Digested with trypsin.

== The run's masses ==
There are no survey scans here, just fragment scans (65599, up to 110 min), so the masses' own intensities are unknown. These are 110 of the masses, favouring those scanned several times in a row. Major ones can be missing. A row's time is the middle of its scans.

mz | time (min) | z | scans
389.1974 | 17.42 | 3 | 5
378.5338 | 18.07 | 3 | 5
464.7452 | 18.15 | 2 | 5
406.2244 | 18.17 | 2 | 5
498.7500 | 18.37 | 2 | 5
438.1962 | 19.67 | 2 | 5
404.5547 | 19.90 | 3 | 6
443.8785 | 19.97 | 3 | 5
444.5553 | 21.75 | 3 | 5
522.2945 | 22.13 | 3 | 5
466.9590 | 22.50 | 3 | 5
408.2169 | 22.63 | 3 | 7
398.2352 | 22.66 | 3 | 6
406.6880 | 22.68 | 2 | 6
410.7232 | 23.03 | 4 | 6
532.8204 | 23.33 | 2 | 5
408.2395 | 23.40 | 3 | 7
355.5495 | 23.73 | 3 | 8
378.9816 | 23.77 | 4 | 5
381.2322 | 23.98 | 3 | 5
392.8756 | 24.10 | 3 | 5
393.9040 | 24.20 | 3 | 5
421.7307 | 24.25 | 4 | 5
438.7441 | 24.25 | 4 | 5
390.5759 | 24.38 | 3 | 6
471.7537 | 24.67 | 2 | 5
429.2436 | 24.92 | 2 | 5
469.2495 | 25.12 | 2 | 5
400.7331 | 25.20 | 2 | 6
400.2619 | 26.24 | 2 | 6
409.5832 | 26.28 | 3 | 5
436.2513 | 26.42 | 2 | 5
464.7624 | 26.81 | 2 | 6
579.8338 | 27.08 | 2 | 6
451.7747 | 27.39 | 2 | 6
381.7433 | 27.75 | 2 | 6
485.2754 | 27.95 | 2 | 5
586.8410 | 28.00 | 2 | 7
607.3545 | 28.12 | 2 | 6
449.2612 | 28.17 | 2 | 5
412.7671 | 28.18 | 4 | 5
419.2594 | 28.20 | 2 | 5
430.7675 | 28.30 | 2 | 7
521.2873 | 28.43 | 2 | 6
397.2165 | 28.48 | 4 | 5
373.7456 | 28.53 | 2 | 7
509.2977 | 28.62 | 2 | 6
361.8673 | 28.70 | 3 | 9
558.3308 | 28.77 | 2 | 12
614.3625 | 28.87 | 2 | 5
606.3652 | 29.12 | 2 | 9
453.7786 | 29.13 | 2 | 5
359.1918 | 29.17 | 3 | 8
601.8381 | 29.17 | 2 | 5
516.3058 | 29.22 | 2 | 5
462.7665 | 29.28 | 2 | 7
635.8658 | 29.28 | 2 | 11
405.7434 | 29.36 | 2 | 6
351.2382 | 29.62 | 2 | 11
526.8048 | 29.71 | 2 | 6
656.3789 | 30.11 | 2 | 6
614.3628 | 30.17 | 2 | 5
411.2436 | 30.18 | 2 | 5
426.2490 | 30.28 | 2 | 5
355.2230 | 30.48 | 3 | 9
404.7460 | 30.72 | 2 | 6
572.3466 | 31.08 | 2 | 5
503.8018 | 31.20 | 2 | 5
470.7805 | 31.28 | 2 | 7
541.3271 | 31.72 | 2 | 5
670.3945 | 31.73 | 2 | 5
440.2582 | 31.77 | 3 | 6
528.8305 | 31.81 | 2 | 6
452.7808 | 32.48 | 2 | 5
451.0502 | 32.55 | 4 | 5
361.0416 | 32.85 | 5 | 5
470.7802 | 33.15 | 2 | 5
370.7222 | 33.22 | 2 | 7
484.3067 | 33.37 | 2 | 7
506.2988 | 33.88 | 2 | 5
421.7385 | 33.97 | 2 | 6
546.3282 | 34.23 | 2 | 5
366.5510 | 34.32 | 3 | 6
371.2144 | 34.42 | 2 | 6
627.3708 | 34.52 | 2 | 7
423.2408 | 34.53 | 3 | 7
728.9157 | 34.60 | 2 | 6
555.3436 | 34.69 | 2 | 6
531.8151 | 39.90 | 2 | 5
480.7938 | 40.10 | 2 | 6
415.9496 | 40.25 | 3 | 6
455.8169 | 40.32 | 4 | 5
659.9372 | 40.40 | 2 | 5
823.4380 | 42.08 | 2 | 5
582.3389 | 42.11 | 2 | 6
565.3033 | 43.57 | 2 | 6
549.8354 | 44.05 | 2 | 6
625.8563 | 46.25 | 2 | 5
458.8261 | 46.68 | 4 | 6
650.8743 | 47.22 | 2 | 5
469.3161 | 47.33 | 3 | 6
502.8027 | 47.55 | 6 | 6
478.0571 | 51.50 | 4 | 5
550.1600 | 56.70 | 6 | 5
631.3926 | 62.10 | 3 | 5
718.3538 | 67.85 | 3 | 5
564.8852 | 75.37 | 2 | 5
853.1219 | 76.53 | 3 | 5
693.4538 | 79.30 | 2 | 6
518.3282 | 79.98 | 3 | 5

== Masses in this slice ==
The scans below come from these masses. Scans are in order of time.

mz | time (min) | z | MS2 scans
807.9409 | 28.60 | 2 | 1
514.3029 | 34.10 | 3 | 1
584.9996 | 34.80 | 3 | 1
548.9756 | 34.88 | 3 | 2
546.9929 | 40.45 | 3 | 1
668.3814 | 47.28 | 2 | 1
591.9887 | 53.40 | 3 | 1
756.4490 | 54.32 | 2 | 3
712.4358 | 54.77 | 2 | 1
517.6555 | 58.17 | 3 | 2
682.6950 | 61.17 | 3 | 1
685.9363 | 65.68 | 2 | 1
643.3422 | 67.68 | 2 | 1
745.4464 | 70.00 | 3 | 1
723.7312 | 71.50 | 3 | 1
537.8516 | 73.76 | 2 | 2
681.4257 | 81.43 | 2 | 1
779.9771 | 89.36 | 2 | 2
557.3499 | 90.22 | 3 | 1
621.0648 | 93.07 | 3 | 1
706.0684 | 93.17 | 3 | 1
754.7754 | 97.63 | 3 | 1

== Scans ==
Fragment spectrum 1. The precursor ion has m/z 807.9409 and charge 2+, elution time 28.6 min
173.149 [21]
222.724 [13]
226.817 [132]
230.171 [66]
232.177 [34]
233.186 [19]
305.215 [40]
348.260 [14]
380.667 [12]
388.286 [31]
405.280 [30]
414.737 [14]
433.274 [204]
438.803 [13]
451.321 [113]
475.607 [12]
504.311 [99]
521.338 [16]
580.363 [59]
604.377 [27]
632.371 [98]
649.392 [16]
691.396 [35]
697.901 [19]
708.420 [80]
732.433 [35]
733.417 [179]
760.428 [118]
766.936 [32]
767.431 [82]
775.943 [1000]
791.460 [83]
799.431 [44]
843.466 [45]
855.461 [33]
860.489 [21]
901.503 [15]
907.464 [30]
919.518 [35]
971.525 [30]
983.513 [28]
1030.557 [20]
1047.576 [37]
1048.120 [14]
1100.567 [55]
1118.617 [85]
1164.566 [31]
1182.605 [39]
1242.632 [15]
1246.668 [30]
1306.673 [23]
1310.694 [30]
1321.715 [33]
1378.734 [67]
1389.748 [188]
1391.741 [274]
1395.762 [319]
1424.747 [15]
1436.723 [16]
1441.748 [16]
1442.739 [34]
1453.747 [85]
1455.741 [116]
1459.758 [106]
Best match: [+304.2071]-QAQQM[+15.9949]QEK[+304.2071] [confident, 99%]
Peak annotations:
- cleaved tag, 305.215
- a1, 405.280
- b1, 433.274
- y1, 451.321
- b2, 504.311
- y2, 580.363
- a3, 604.377
- b3, 632.371
- y3-17, 691.396
- y3, 708.420
- a4, 732.433
- b4, 760.428
- parent-64^2+, 775.943
- y4-64, 791.460
- parent-17^2+, 799.431
- b5-64, 843.466
- y4, 855.461
- b5, 907.464
- y5-64, 919.518
- b6-64, 971.525
- y5, 983.513
- y6-64, 1047.576
- b7-64, 1100.567
- y7-64, 1118.617
- b7, 1164.566
- y7, 1182.605

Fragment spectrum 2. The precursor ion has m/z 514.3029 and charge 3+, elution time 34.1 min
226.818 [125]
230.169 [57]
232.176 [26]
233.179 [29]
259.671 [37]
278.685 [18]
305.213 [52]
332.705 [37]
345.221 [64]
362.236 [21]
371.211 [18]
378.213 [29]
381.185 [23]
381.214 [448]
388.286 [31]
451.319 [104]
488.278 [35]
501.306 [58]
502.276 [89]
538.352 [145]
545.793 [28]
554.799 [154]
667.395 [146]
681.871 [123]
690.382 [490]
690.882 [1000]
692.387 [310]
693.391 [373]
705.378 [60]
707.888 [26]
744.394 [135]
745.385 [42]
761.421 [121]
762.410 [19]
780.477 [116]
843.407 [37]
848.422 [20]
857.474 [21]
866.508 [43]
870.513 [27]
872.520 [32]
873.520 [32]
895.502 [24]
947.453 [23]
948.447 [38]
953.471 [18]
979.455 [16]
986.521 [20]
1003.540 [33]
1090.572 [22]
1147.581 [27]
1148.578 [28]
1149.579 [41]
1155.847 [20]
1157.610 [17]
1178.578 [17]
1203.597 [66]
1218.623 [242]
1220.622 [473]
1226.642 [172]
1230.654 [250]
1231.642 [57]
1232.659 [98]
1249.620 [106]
Best match: [+304.2071]-GRQDIESK[+304.2071] [confident, 99%]
Peak annotations:
- b2^2+, 259.671
- cleaved tag, 305.213
- b1, 362.236
- b4^2+, 381.214
- y1, 451.319
- b2-17, 501.306
- b6^2+, 502.276
- y2, 538.352
- b7^2+, 545.793
- y3, 667.395
- b4-17, 744.394
- b4, 761.421
- y4, 780.477
- b5-17, 857.474
- y5, 895.502
- b6-17, 986.521
- b6, 1003.540
- b7, 1090.572

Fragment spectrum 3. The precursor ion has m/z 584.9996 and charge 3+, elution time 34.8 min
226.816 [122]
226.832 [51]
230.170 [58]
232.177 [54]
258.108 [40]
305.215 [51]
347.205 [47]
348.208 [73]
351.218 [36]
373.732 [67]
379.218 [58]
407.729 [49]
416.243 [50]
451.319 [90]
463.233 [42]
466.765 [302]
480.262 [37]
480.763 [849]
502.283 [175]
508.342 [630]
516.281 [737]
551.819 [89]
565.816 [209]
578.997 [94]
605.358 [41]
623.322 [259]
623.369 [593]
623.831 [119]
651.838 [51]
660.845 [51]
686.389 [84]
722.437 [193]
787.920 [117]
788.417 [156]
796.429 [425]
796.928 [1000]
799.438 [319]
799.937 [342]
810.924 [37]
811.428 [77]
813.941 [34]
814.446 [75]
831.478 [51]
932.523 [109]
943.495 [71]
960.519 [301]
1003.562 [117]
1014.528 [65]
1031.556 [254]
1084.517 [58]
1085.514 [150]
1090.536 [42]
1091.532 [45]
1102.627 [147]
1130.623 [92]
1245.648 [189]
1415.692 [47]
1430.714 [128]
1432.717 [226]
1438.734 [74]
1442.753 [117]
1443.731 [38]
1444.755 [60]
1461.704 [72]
Best match: [+304.2071]-RGAGGAGEAVDGK[+304.2071] [confident, 99%]
Peak annotations:
- internal AGE, 258.108
- cleaved tag, 305.215
- b6-17^2+, 379.218
- b7-17^2+, 407.729
- b7^2+, 416.243
- y1, 451.319
- b8^2+, 480.763
- y2, 508.342
- b9^2+, 516.281
- b10^2+, 565.816
- parent-18^3+, 578.997
- y3-18, 605.358
- y3, 623.369
- b12^2+, 651.838
- b5-17, 686.389
- y4, 722.437
- b7-17, 814.446
- b7, 831.478
- a8, 932.523
- b8-17, 943.495
- b8, 960.519
- a9, 1003.562
- b9-17, 1014.528
- b9, 1031.556
- a10, 1102.627
- b10, 1130.623
- b11, 1245.648

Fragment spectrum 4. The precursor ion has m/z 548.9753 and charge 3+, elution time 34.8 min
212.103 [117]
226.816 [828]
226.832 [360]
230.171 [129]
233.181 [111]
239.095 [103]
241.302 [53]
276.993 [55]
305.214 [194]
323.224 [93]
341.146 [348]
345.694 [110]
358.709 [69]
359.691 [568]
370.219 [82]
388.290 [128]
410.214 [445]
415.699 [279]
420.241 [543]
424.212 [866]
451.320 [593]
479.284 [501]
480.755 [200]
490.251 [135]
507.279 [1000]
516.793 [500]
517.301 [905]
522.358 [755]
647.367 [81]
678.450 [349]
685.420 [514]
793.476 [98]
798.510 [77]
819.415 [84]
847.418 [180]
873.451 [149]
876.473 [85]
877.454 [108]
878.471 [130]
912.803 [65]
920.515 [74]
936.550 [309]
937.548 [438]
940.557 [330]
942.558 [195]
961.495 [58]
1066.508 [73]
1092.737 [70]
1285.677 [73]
Best match: RVNHPNELYAK[+304.2071] [confident, 99%]
Peak annotations:
- cleaved tag, 305.214
- internal PNE, 341.146
- b6^2+, 359.691
- b3, 370.219
- b7-17^2+, 415.699
- b7^2+, 424.212
- y1, 451.320
- a4, 479.284
- b8^2+, 480.755
- b4-17, 490.251
- b4, 507.279
- y2, 522.358
- y3, 685.420
- y4, 798.510
- b7, 847.418

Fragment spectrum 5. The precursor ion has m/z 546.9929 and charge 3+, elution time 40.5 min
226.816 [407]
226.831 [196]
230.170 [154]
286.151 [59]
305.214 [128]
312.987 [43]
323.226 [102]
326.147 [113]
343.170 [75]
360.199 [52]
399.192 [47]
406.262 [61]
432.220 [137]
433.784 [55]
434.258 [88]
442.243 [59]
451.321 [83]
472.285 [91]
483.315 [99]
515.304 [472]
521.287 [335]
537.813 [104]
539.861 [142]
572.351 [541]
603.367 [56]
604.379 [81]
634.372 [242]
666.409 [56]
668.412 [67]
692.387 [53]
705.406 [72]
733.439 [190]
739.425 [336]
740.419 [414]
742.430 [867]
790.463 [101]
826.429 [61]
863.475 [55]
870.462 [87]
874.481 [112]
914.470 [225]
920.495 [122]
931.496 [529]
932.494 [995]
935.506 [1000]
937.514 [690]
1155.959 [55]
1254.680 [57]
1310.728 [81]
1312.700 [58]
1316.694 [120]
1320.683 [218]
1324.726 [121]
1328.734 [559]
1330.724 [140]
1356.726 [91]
Best match: [+304.2071]-EK[+304.2071]VIEQER [leaning, 75%]; something else [doubtful, 25%]
Peak annotations:
- y2-18, 286.151
- cleaved tag, 305.214
- a1, 406.262
- y3, 432.220
- b2^2+, 433.784
- b1, 434.258
- b3^2+, 483.315
- b4^2+, 539.861
- y7^2+, 603.367
- b5^2+, 604.379
- b6^2+, 668.412

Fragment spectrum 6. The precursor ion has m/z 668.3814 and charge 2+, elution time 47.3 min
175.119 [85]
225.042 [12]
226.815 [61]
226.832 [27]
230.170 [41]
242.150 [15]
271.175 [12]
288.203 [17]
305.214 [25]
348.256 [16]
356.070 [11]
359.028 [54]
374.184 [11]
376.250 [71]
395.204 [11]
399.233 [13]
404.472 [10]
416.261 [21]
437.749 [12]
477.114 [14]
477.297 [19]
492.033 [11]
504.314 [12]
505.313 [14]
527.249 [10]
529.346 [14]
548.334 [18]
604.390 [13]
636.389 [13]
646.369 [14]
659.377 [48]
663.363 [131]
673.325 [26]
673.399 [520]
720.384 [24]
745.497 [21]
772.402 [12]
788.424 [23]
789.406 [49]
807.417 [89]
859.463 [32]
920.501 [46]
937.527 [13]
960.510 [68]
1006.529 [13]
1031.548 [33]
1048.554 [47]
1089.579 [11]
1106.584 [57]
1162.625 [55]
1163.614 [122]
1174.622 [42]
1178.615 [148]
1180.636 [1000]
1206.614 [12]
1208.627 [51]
Best match: [+304.2071]-ATADGSLQIR [confident, 99%]
Peak annotations:
- y1, 175.119
- internal LQ, 242.150
- y2-17, 271.175
- y2, 288.203
- cleaved tag, 305.214
- a1, 348.256
- b1, 376.250
- y3-17, 399.233
- y3, 416.261
- b2, 477.297
- y4, 529.346
- b3, 548.334
- parent-18^2+, 659.377
- b4, 663.363
- y6, 673.399
- b5, 720.384
- y7, 788.424
- b6-18, 789.406
- b6, 807.417
- y8, 859.463
- b7, 920.501
- y9, 960.510
- b8, 1048.554

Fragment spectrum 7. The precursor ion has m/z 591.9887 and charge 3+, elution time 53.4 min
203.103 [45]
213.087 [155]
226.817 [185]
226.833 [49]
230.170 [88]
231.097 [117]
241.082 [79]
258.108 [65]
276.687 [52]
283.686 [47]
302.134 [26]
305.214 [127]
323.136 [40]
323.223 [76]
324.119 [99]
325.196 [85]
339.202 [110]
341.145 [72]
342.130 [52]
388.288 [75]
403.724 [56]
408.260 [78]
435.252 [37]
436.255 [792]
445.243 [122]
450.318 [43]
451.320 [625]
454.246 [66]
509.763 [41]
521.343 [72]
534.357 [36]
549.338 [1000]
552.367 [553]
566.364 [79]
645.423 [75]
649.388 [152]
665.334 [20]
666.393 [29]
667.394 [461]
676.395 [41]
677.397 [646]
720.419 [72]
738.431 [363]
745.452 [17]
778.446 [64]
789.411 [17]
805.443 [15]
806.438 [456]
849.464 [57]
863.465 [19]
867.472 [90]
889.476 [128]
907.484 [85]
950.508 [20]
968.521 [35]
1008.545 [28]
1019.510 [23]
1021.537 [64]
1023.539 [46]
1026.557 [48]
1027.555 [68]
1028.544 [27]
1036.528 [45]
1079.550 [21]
Best match: [+304.2071]-MIQETEADTK[+304.2071] [confident, 99%]
Peak annotations:
- internal ET-28, 203.103
- internal ET-18, 213.087
- internal ET, 231.097
- internal QE, 258.108
- y2^2+, 276.687
- internal TEA, 302.134
- cleaved tag, 305.214
- y3-18^2+, 325.196
- a1, 408.260
- b1, 436.255
- y1, 451.320
- a2, 521.343
- y2-18, 534.357
- b2, 549.338
- y2, 552.367
- y3-18, 649.388
- y3, 667.394
- b3, 677.397
- y4-18, 720.419
- y4, 738.431
- a4, 778.446
- b4-17, 789.411
- b4, 806.438
- y5-18, 849.464
- y5, 867.472
- b5-18, 889.476
- b5, 907.484
- y6-18, 950.508
- y6, 968.521
- b6-17, 1019.510
- b6, 1036.528
- y7-18, 1079.550

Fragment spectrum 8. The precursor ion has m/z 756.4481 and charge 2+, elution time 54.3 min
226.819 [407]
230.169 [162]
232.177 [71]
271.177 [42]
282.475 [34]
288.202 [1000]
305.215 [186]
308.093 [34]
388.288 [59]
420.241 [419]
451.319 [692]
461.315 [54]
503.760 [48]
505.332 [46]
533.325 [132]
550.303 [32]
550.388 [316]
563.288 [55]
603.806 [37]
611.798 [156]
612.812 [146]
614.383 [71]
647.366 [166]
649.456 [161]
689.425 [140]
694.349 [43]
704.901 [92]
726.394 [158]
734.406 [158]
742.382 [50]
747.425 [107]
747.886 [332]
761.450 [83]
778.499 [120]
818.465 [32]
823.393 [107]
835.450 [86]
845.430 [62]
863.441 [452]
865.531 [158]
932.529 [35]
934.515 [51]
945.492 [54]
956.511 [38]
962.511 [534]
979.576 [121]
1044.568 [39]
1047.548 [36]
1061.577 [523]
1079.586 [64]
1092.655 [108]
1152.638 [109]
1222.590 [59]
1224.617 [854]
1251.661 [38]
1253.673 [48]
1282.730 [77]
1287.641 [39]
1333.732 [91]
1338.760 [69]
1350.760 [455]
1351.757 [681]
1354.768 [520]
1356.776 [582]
Best match: [+304.2071]-DLNSEVVK[+304.2071] [confident, 99%]
Peak annotations:
- cleaved tag, 305.215
- b1, 420.241
- y1, 451.319
- a2, 505.332
- b2, 533.325
- y2, 550.388
- b3, 647.366
- y3, 649.456
- b4, 734.406
- y4, 778.499
- a5, 835.450
- b5-18, 845.430
- b5, 863.441
- y5, 865.531
- a6, 934.515
- b6-17, 945.492
- b6, 962.511
- y6, 979.576
- b7, 1061.577
- y7, 1092.655

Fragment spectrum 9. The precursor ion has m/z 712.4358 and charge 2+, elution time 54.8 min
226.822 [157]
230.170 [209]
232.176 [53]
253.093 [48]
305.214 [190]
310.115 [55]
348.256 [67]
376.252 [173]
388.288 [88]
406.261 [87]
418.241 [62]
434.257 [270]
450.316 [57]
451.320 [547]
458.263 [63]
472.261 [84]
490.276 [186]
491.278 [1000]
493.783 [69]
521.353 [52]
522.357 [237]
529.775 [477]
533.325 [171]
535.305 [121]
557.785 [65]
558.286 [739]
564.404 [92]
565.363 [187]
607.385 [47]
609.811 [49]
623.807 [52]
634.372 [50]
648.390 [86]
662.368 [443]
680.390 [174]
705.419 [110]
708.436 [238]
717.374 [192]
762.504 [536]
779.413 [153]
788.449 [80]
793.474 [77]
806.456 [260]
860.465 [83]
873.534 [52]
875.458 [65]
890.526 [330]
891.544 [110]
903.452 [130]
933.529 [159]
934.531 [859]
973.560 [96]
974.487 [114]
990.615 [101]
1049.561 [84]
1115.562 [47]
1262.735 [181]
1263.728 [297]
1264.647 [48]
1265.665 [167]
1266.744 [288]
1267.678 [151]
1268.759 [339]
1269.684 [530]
Best match: [+304.2071]-EVEPTLK[+304.2071] [fairly confident, 90%]
Peak annotations:
- cleaved tag, 305.214
- a1, 406.261
- b1, 434.257
- y1, 451.320
- b2, 533.325
- y2, 564.404
- a3, 634.372
- b3, 662.368
- y4, 762.504
- b5, 860.465
- y5-18, 873.534
- y5, 891.544
- b6, 973.560
- y6, 990.615
Further peaks fit a co-eluting peptide: [+304.2071]-ADPEWAK[+304.2071] (2+, m/z 712.90): b2 491.278, y2 522.357, y3 708.436, b4 717.374, b5 903.452, y5 934.531, b6 974.487, y6 1049.561

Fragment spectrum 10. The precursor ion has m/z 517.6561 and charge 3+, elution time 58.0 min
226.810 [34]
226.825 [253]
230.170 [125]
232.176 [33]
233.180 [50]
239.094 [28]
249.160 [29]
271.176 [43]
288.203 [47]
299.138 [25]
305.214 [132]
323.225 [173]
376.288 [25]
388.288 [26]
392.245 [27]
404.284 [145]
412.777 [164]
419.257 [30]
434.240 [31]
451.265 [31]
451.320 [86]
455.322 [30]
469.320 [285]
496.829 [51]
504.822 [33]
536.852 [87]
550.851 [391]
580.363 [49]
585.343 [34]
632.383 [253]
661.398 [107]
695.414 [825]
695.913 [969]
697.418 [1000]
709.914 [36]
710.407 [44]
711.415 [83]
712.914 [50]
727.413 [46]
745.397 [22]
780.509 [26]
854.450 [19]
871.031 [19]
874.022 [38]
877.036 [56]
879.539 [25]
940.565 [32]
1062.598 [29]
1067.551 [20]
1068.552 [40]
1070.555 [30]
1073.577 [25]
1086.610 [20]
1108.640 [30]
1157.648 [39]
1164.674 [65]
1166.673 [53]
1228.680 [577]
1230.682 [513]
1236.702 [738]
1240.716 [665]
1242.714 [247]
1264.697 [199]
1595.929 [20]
Best match: [+304.2071]-SK[+304.2071]LYYLR [fairly confident, 90%]
Peak annotations:
- y2-17, 271.176
- y2, 288.203
- cleaved tag, 305.214
- b1, 392.245
- b2^2+, 412.777
- y3-17, 434.240
- y3, 451.265
- b3^2+, 469.320
- b4^2+, 550.851
- y6^2+, 580.363
- b5^2+, 632.383
- y5, 727.413

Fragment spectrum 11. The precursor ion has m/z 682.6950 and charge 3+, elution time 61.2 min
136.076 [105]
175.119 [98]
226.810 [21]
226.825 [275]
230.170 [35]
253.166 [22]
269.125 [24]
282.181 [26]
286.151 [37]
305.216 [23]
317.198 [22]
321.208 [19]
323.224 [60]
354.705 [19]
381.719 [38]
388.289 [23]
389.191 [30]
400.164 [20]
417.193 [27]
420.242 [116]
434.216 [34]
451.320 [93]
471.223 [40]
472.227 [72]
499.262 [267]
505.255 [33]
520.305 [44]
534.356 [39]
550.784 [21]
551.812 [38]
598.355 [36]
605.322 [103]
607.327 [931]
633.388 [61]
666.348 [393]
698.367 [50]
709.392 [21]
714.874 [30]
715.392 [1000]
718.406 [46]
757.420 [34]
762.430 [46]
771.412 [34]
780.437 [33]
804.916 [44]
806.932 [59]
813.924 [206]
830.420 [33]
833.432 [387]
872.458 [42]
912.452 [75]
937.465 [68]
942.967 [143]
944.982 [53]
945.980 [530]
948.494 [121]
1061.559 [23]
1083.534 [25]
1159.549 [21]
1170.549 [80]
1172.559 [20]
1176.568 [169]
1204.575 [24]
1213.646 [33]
Best match: [+304.2071]-DQGIDLRNDPLAMQR [confident, 99%]
Peak annotations:
- y1, 175.119
- internal PLA, 282.181
- y2-17, 286.151
- cleaved tag, 305.216
- y3-17, 417.193
- b1, 420.242
- y3, 434.216
- internal DLRN, 499.262
- y4, 505.255
- a2, 520.305
- y9^2+, 550.784
- b7^2+, 551.812
- b3, 605.322
- y10^2+, 607.327
- b9^2+, 666.348
- y6-17, 698.367
- b10^2+, 714.874
- y6, 715.392
- b4, 718.406
- b11^2+, 771.412
- y14-18^2+, 804.916
- b12^2+, 806.932
- y14^2+, 813.924
- y7, 830.420
- b5, 833.432
- b13^2+, 872.458
- y9-17, 1083.534
- y10, 1213.646

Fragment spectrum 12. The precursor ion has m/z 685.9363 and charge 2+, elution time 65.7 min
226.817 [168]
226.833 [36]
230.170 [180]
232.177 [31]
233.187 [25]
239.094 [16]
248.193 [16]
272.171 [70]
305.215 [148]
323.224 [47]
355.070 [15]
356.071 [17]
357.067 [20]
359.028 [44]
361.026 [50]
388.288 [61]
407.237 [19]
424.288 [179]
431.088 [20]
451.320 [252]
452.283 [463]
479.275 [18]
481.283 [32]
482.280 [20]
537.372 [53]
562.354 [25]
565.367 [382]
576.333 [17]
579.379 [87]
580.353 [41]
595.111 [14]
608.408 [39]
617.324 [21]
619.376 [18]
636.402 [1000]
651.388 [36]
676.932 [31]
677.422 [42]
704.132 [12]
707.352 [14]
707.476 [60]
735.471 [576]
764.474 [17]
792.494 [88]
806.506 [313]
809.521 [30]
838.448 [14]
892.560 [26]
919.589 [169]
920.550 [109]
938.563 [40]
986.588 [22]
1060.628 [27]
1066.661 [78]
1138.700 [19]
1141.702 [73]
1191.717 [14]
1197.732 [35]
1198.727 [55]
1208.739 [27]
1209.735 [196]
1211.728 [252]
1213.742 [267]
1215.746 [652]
Best match: [+304.2071]-FIAVGQK[+304.2071] [confident, 99%]
Peak annotations:
- cleaved tag, 305.215
- a1, 424.288
- y1, 451.320
- b1, 452.283
- a2, 537.372
- y2-17, 562.354
- b2, 565.367
- y2, 579.379
- a3, 608.408
- y3-17, 619.376
- b3, 636.402
- parent-18^2+, 676.932
- parent-17^2+, 677.422
- a4, 707.476
- b4, 735.471
- b5, 792.494
- y5, 806.506
- a6, 892.560
- y6, 919.589
- b6, 920.550

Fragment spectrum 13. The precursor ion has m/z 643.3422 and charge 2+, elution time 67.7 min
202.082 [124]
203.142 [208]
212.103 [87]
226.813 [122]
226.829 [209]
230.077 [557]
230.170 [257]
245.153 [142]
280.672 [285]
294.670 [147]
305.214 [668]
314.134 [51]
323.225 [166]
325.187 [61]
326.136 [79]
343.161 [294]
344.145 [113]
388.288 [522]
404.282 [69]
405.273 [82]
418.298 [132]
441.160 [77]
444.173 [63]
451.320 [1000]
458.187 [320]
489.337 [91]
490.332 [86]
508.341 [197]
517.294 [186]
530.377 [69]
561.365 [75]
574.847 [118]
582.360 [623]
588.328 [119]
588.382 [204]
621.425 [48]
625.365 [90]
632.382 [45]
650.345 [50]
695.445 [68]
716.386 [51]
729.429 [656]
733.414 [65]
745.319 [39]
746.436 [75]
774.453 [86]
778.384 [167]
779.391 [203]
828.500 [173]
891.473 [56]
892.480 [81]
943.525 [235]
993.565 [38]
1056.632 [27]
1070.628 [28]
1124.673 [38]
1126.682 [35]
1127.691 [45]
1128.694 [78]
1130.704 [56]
Best match: NDIDVFMK[+304.2071] [confident, 99%]
Peak annotations:
- a2, 202.082
- b2, 230.077
- cleaved tag, 305.214
- b3-17, 326.136
- b3, 343.161
- internal DID, 344.145
- b4-17, 441.160
- y1, 451.320
- b4, 458.187
- y2, 582.360
- y3, 729.429
- y4, 828.500
- y5, 943.525

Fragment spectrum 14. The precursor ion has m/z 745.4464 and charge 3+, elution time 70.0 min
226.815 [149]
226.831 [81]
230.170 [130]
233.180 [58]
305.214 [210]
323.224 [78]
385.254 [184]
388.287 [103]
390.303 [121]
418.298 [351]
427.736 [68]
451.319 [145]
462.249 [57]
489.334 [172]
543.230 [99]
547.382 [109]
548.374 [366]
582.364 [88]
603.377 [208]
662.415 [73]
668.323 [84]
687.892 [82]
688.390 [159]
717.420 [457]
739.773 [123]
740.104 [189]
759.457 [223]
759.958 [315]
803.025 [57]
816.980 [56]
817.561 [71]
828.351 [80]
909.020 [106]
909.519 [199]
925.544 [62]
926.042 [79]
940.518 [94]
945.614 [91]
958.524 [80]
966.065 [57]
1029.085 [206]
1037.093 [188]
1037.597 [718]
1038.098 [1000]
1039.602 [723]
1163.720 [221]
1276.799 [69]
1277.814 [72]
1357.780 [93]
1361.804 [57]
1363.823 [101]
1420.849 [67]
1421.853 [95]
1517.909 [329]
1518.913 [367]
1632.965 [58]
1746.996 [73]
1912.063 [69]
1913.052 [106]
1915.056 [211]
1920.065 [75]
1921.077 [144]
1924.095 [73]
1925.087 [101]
Best match: [+304.2071]-LANNPGSIFAQK[+304.2071]PIR [confident, 99%]
Peak annotations:
- cleaved tag, 305.214
- y3, 385.254
- a1, 390.303
- b1, 418.298
- b2, 489.334
- y7^2+, 582.364
- b3, 603.377
- b4, 717.420
- parent-17^3+, 739.773
- parent-17^3+ isotope, 740.104
- y11^2+, 759.457
- y11^2+ isotope, 759.958
- y4, 817.561
- y14^2+, 909.020
- y14^2+ isotope, 909.519
- b12^2+, 925.544
- b12^2+ isotope, 926.042
- b7-18, 940.518
- y5, 945.614
- b7, 958.524
- y7, 1163.720
- y8, 1276.799
- y9, 1363.823
- y10, 1420.849
- y10 isotope, 1421.853
- y11, 1517.909
- y11 isotope, 1518.913

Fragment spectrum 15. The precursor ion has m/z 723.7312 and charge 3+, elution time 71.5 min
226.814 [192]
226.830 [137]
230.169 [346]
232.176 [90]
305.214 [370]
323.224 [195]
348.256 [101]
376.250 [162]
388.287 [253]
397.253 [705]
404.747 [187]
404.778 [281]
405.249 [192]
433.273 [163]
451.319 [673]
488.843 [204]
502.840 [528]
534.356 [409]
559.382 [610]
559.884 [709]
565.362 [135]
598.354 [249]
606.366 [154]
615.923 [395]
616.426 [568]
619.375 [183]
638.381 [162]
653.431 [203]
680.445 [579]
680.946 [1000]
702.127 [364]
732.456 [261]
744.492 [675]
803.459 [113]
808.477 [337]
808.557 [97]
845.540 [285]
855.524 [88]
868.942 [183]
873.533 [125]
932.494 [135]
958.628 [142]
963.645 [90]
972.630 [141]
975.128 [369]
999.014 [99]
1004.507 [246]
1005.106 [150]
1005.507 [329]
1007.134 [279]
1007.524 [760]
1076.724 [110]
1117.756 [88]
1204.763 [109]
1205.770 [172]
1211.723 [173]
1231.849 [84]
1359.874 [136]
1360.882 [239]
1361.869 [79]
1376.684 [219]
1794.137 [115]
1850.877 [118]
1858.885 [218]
Best match: [+304.2071]-QQLEELESDWRK[+304.2071] [fairly confident, 90%]
Peak annotations:
- cleaved tag, 305.214
- y3^2+, 397.253
- b1, 433.273
- y1, 451.319
- b4, 803.459
- b5, 932.494
- b9, 1376.684

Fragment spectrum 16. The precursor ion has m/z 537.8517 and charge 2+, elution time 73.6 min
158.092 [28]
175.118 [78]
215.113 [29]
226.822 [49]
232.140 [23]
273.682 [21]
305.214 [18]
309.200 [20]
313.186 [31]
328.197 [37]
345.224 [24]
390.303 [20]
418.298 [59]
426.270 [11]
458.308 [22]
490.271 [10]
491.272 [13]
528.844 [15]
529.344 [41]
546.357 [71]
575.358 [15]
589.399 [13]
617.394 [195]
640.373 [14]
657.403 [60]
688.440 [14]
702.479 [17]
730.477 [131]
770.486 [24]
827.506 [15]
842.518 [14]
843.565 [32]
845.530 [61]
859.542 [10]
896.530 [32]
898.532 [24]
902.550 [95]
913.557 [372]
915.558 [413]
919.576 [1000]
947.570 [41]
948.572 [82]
Best match: [+304.2071]-LQALLGR [confident, 99%]
Peak annotations:
- y1-17, 158.092
- y1, 175.118
- y2-17, 215.113
- y2, 232.140
- cleaved tag, 305.214
- internal QAL, 313.186
- y3-17, 328.197
- y3, 345.224
- a1, 390.303
- b1, 418.298
- internal QALL, 426.270
- y4, 458.308
- parent-18^2+, 528.844
- y5, 529.344
- b2, 546.357
- a3, 589.399
- b3, 617.394
- y6-17, 640.373
- y6, 657.403
- a4, 702.479
- b4, 730.477
- b5, 843.565

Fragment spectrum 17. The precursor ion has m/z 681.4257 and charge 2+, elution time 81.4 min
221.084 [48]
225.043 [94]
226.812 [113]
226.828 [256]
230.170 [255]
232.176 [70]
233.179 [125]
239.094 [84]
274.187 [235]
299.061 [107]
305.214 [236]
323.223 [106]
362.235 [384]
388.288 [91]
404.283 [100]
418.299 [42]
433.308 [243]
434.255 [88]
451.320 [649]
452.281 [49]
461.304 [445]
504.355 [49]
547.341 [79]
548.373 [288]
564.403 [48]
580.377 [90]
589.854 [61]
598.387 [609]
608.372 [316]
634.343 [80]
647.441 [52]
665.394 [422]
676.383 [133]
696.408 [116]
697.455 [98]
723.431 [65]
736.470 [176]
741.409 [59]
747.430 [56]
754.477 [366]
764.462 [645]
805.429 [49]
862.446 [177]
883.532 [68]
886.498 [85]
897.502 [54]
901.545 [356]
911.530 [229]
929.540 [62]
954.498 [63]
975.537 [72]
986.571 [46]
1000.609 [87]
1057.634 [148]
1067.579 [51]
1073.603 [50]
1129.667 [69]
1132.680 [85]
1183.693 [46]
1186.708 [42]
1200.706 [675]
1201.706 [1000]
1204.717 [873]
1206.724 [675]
Best match: [+304.2071]-GVFGVFK[+304.2071] [confident, 99%]
Peak annotations:
- cleaved tag, 305.214
- b1, 362.235
- a2, 433.308
- y1, 451.320
- b2, 461.304
- a3, 580.377
- y2, 598.387
- b3, 608.372
- b4, 665.394
- y3, 697.455
- y4-18, 736.470
- y4, 754.477
- b5, 764.462
- a6, 883.532
- y5, 901.545
- b6, 911.530
- y6, 1000.609

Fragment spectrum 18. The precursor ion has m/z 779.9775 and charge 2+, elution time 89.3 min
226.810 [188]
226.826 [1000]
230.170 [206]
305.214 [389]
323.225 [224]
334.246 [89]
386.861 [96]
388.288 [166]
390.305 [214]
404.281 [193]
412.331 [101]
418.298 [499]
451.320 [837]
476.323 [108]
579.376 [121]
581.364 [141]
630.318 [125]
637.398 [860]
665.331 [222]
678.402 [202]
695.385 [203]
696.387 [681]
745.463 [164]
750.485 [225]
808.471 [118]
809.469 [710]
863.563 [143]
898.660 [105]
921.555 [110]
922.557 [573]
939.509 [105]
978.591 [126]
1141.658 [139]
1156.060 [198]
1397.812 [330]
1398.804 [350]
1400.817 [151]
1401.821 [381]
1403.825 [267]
Best match: [+304.2071]-LYDLIWK[+304.2071] [confident, 99%]
Peak annotations:
- cleaved tag, 305.214
- a1, 390.305
- b1, 418.298
- y1, 451.320
- b2, 581.364
- y2, 637.398
- b3, 696.387
- y3, 750.485
- b4, 809.469
- y4, 863.563
- b5, 922.557
- y5, 978.591
- y6, 1141.658

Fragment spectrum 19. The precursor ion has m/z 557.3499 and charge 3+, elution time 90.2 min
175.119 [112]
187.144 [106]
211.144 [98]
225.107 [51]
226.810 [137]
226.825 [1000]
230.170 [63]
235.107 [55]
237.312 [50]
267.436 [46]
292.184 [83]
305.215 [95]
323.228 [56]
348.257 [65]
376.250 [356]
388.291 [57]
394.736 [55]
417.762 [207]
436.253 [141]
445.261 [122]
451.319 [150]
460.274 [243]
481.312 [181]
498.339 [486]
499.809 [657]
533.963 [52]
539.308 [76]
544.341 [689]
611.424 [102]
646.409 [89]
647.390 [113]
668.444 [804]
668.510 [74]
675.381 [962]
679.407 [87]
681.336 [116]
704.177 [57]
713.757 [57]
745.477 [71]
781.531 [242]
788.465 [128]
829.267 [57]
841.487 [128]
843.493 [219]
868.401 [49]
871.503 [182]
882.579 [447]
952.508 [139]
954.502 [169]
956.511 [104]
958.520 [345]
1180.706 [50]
Best match: [+304.2071]-APAMITIGIPLIR [confident, 99%]
Peak annotations:
- y1, 175.119
- internal IP, 211.144
- cleaved tag, 305.215
- a1, 348.257
- b1, 376.250
- y4-17, 481.312
- y4, 498.339
- b3, 544.341
- y5, 611.424
- a4, 647.390
- y6, 668.444
- b4, 675.381
- y7, 781.531
- b5, 788.465
- b6-18, 871.503
- y8, 882.579
- y11-17, 1180.706

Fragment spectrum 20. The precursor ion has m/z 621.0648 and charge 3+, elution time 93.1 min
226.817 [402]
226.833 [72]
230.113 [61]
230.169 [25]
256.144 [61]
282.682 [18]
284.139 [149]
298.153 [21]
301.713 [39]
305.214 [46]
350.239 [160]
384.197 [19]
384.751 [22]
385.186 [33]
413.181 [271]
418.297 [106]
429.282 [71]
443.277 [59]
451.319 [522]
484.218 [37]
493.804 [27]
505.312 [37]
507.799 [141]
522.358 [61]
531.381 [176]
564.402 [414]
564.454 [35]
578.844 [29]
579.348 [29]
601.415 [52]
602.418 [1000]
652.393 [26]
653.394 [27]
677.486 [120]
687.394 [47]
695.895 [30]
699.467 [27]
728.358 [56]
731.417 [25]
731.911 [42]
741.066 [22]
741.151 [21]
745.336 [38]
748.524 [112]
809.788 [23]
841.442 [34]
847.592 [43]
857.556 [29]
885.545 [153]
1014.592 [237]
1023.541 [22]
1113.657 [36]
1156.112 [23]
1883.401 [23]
Best match: [+304.2071]-LIAPWEVAILK[+304.2071] [confident, 99%]
Peak annotations:
- internal PW-28, 256.144
- internal PW, 284.139
- cleaved tag, 305.214
- internal PWE, 413.181
- b1, 418.297
- y1, 451.319
- internal APWE, 484.218
- b2, 531.381
- y2, 564.402
- b3, 602.418
- y3, 677.486
- b4, 699.467
- y4, 748.524
- y5, 847.592
- a5, 857.556
- b5, 885.545
- b6, 1014.592
- b7, 1113.657

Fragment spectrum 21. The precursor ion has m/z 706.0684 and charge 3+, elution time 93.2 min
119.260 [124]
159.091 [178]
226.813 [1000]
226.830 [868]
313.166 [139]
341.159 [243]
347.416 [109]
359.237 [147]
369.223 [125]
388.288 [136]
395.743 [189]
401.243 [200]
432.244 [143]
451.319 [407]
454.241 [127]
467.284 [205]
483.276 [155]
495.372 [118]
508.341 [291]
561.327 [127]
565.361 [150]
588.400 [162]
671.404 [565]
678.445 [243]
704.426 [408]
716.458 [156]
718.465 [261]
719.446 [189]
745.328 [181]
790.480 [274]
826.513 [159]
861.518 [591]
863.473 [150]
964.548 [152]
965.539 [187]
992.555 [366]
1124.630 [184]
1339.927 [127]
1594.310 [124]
Best match: [+304.2071]-LGIMAAMPGWLYGK[+304.2071] [confident, 99%]
Peak annotations:
- imm W, 159.091
- internal PGW, 341.159
- y1, 451.319
- internal PGWL, 454.241
- y2, 508.341
- b3, 588.400
- y3, 671.404
- b4, 719.446
- b5, 790.480
- b6, 861.518
- b7, 992.555
- y7, 1124.630

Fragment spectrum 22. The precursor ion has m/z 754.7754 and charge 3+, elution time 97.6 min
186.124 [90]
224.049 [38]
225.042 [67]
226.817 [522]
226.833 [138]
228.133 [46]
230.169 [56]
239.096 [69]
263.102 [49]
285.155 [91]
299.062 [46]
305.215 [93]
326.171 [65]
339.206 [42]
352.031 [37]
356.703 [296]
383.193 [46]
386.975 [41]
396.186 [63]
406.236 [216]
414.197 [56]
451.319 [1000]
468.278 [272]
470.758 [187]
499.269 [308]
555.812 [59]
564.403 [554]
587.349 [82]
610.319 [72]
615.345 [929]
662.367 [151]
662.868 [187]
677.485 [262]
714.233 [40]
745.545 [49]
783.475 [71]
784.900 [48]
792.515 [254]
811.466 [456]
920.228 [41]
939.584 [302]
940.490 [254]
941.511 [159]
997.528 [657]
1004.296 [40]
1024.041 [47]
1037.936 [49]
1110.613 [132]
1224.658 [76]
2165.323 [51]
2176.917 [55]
Best match: [+304.2071]-YFPVEGLNVFDLLK[+304.2071] [confident, 99%]
Peak annotations:
- internal LN, 228.133
- internal FD, 263.102
- internal GLN, 285.155
- cleaved tag, 305.215
- internal PVE, 326.171
- internal PVEG, 383.193
- internal EGLN, 414.197
- y1, 451.319
- b1, 468.278
- y2, 564.403
- a2, 587.349
- internal PVEGLN, 610.319
- b2, 615.345
- y3, 677.485
- a4, 783.475
- y4, 792.515
- b4, 811.466
- y5, 939.584
- b6, 997.528
- b7, 1110.613
- b8, 1224.658

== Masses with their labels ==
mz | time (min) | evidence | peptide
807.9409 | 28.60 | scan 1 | [+304.2071]-QAQQM[+15.9949]QEK[+304.2071]
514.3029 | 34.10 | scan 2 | [+304.2071]-GRQDIESK[+304.2071]
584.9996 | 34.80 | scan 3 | [+304.2071]-RGAGGAGEAVDGK[+304.2071]
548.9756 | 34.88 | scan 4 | RVNHPNELYAK[+304.2071]
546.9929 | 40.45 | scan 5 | [+304.2071]-EK[+304.2071]VIEQER (uncertain)
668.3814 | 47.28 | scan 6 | [+304.2071]-ATADGSLQIR
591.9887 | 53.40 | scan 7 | [+304.2071]-MIQETEADTK[+304.2071]
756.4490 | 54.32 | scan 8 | [+304.2071]-DLNSEVVK[+304.2071]
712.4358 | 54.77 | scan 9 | [+304.2071]-EVEPTLK[+304.2071]
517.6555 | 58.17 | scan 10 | [+304.2071]-SK[+304.2071]LYYLR
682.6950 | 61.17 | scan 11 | [+304.2071]-DQGIDLRNDPLAMQR
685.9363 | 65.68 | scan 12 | [+304.2071]-FIAVGQK[+304.2071]
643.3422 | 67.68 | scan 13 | NDIDVFMK[+304.2071]
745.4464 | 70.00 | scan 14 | [+304.2071]-LANNPGSIFAQK[+304.2071]PIR
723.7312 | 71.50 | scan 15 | [+304.2071]-QQLEELESDWRK[+304.2071]
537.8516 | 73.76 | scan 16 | [+304.2071]-LQALLGR
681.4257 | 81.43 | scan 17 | [+304.2071]-GVFGVFK[+304.2071]
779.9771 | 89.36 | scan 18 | [+304.2071]-LYDLIWK[+304.2071]
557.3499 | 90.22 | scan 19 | [+304.2071]-APAMITIGIPLIR
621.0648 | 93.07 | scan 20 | [+304.2071]-LIAPWEVAILK[+304.2071]
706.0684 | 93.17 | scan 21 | [+304.2071]-LGIMAAMPGWLYGK[+304.2071]
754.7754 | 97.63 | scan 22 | [+304.2071]-YFPVEGLNVFDLLK[+304.2071]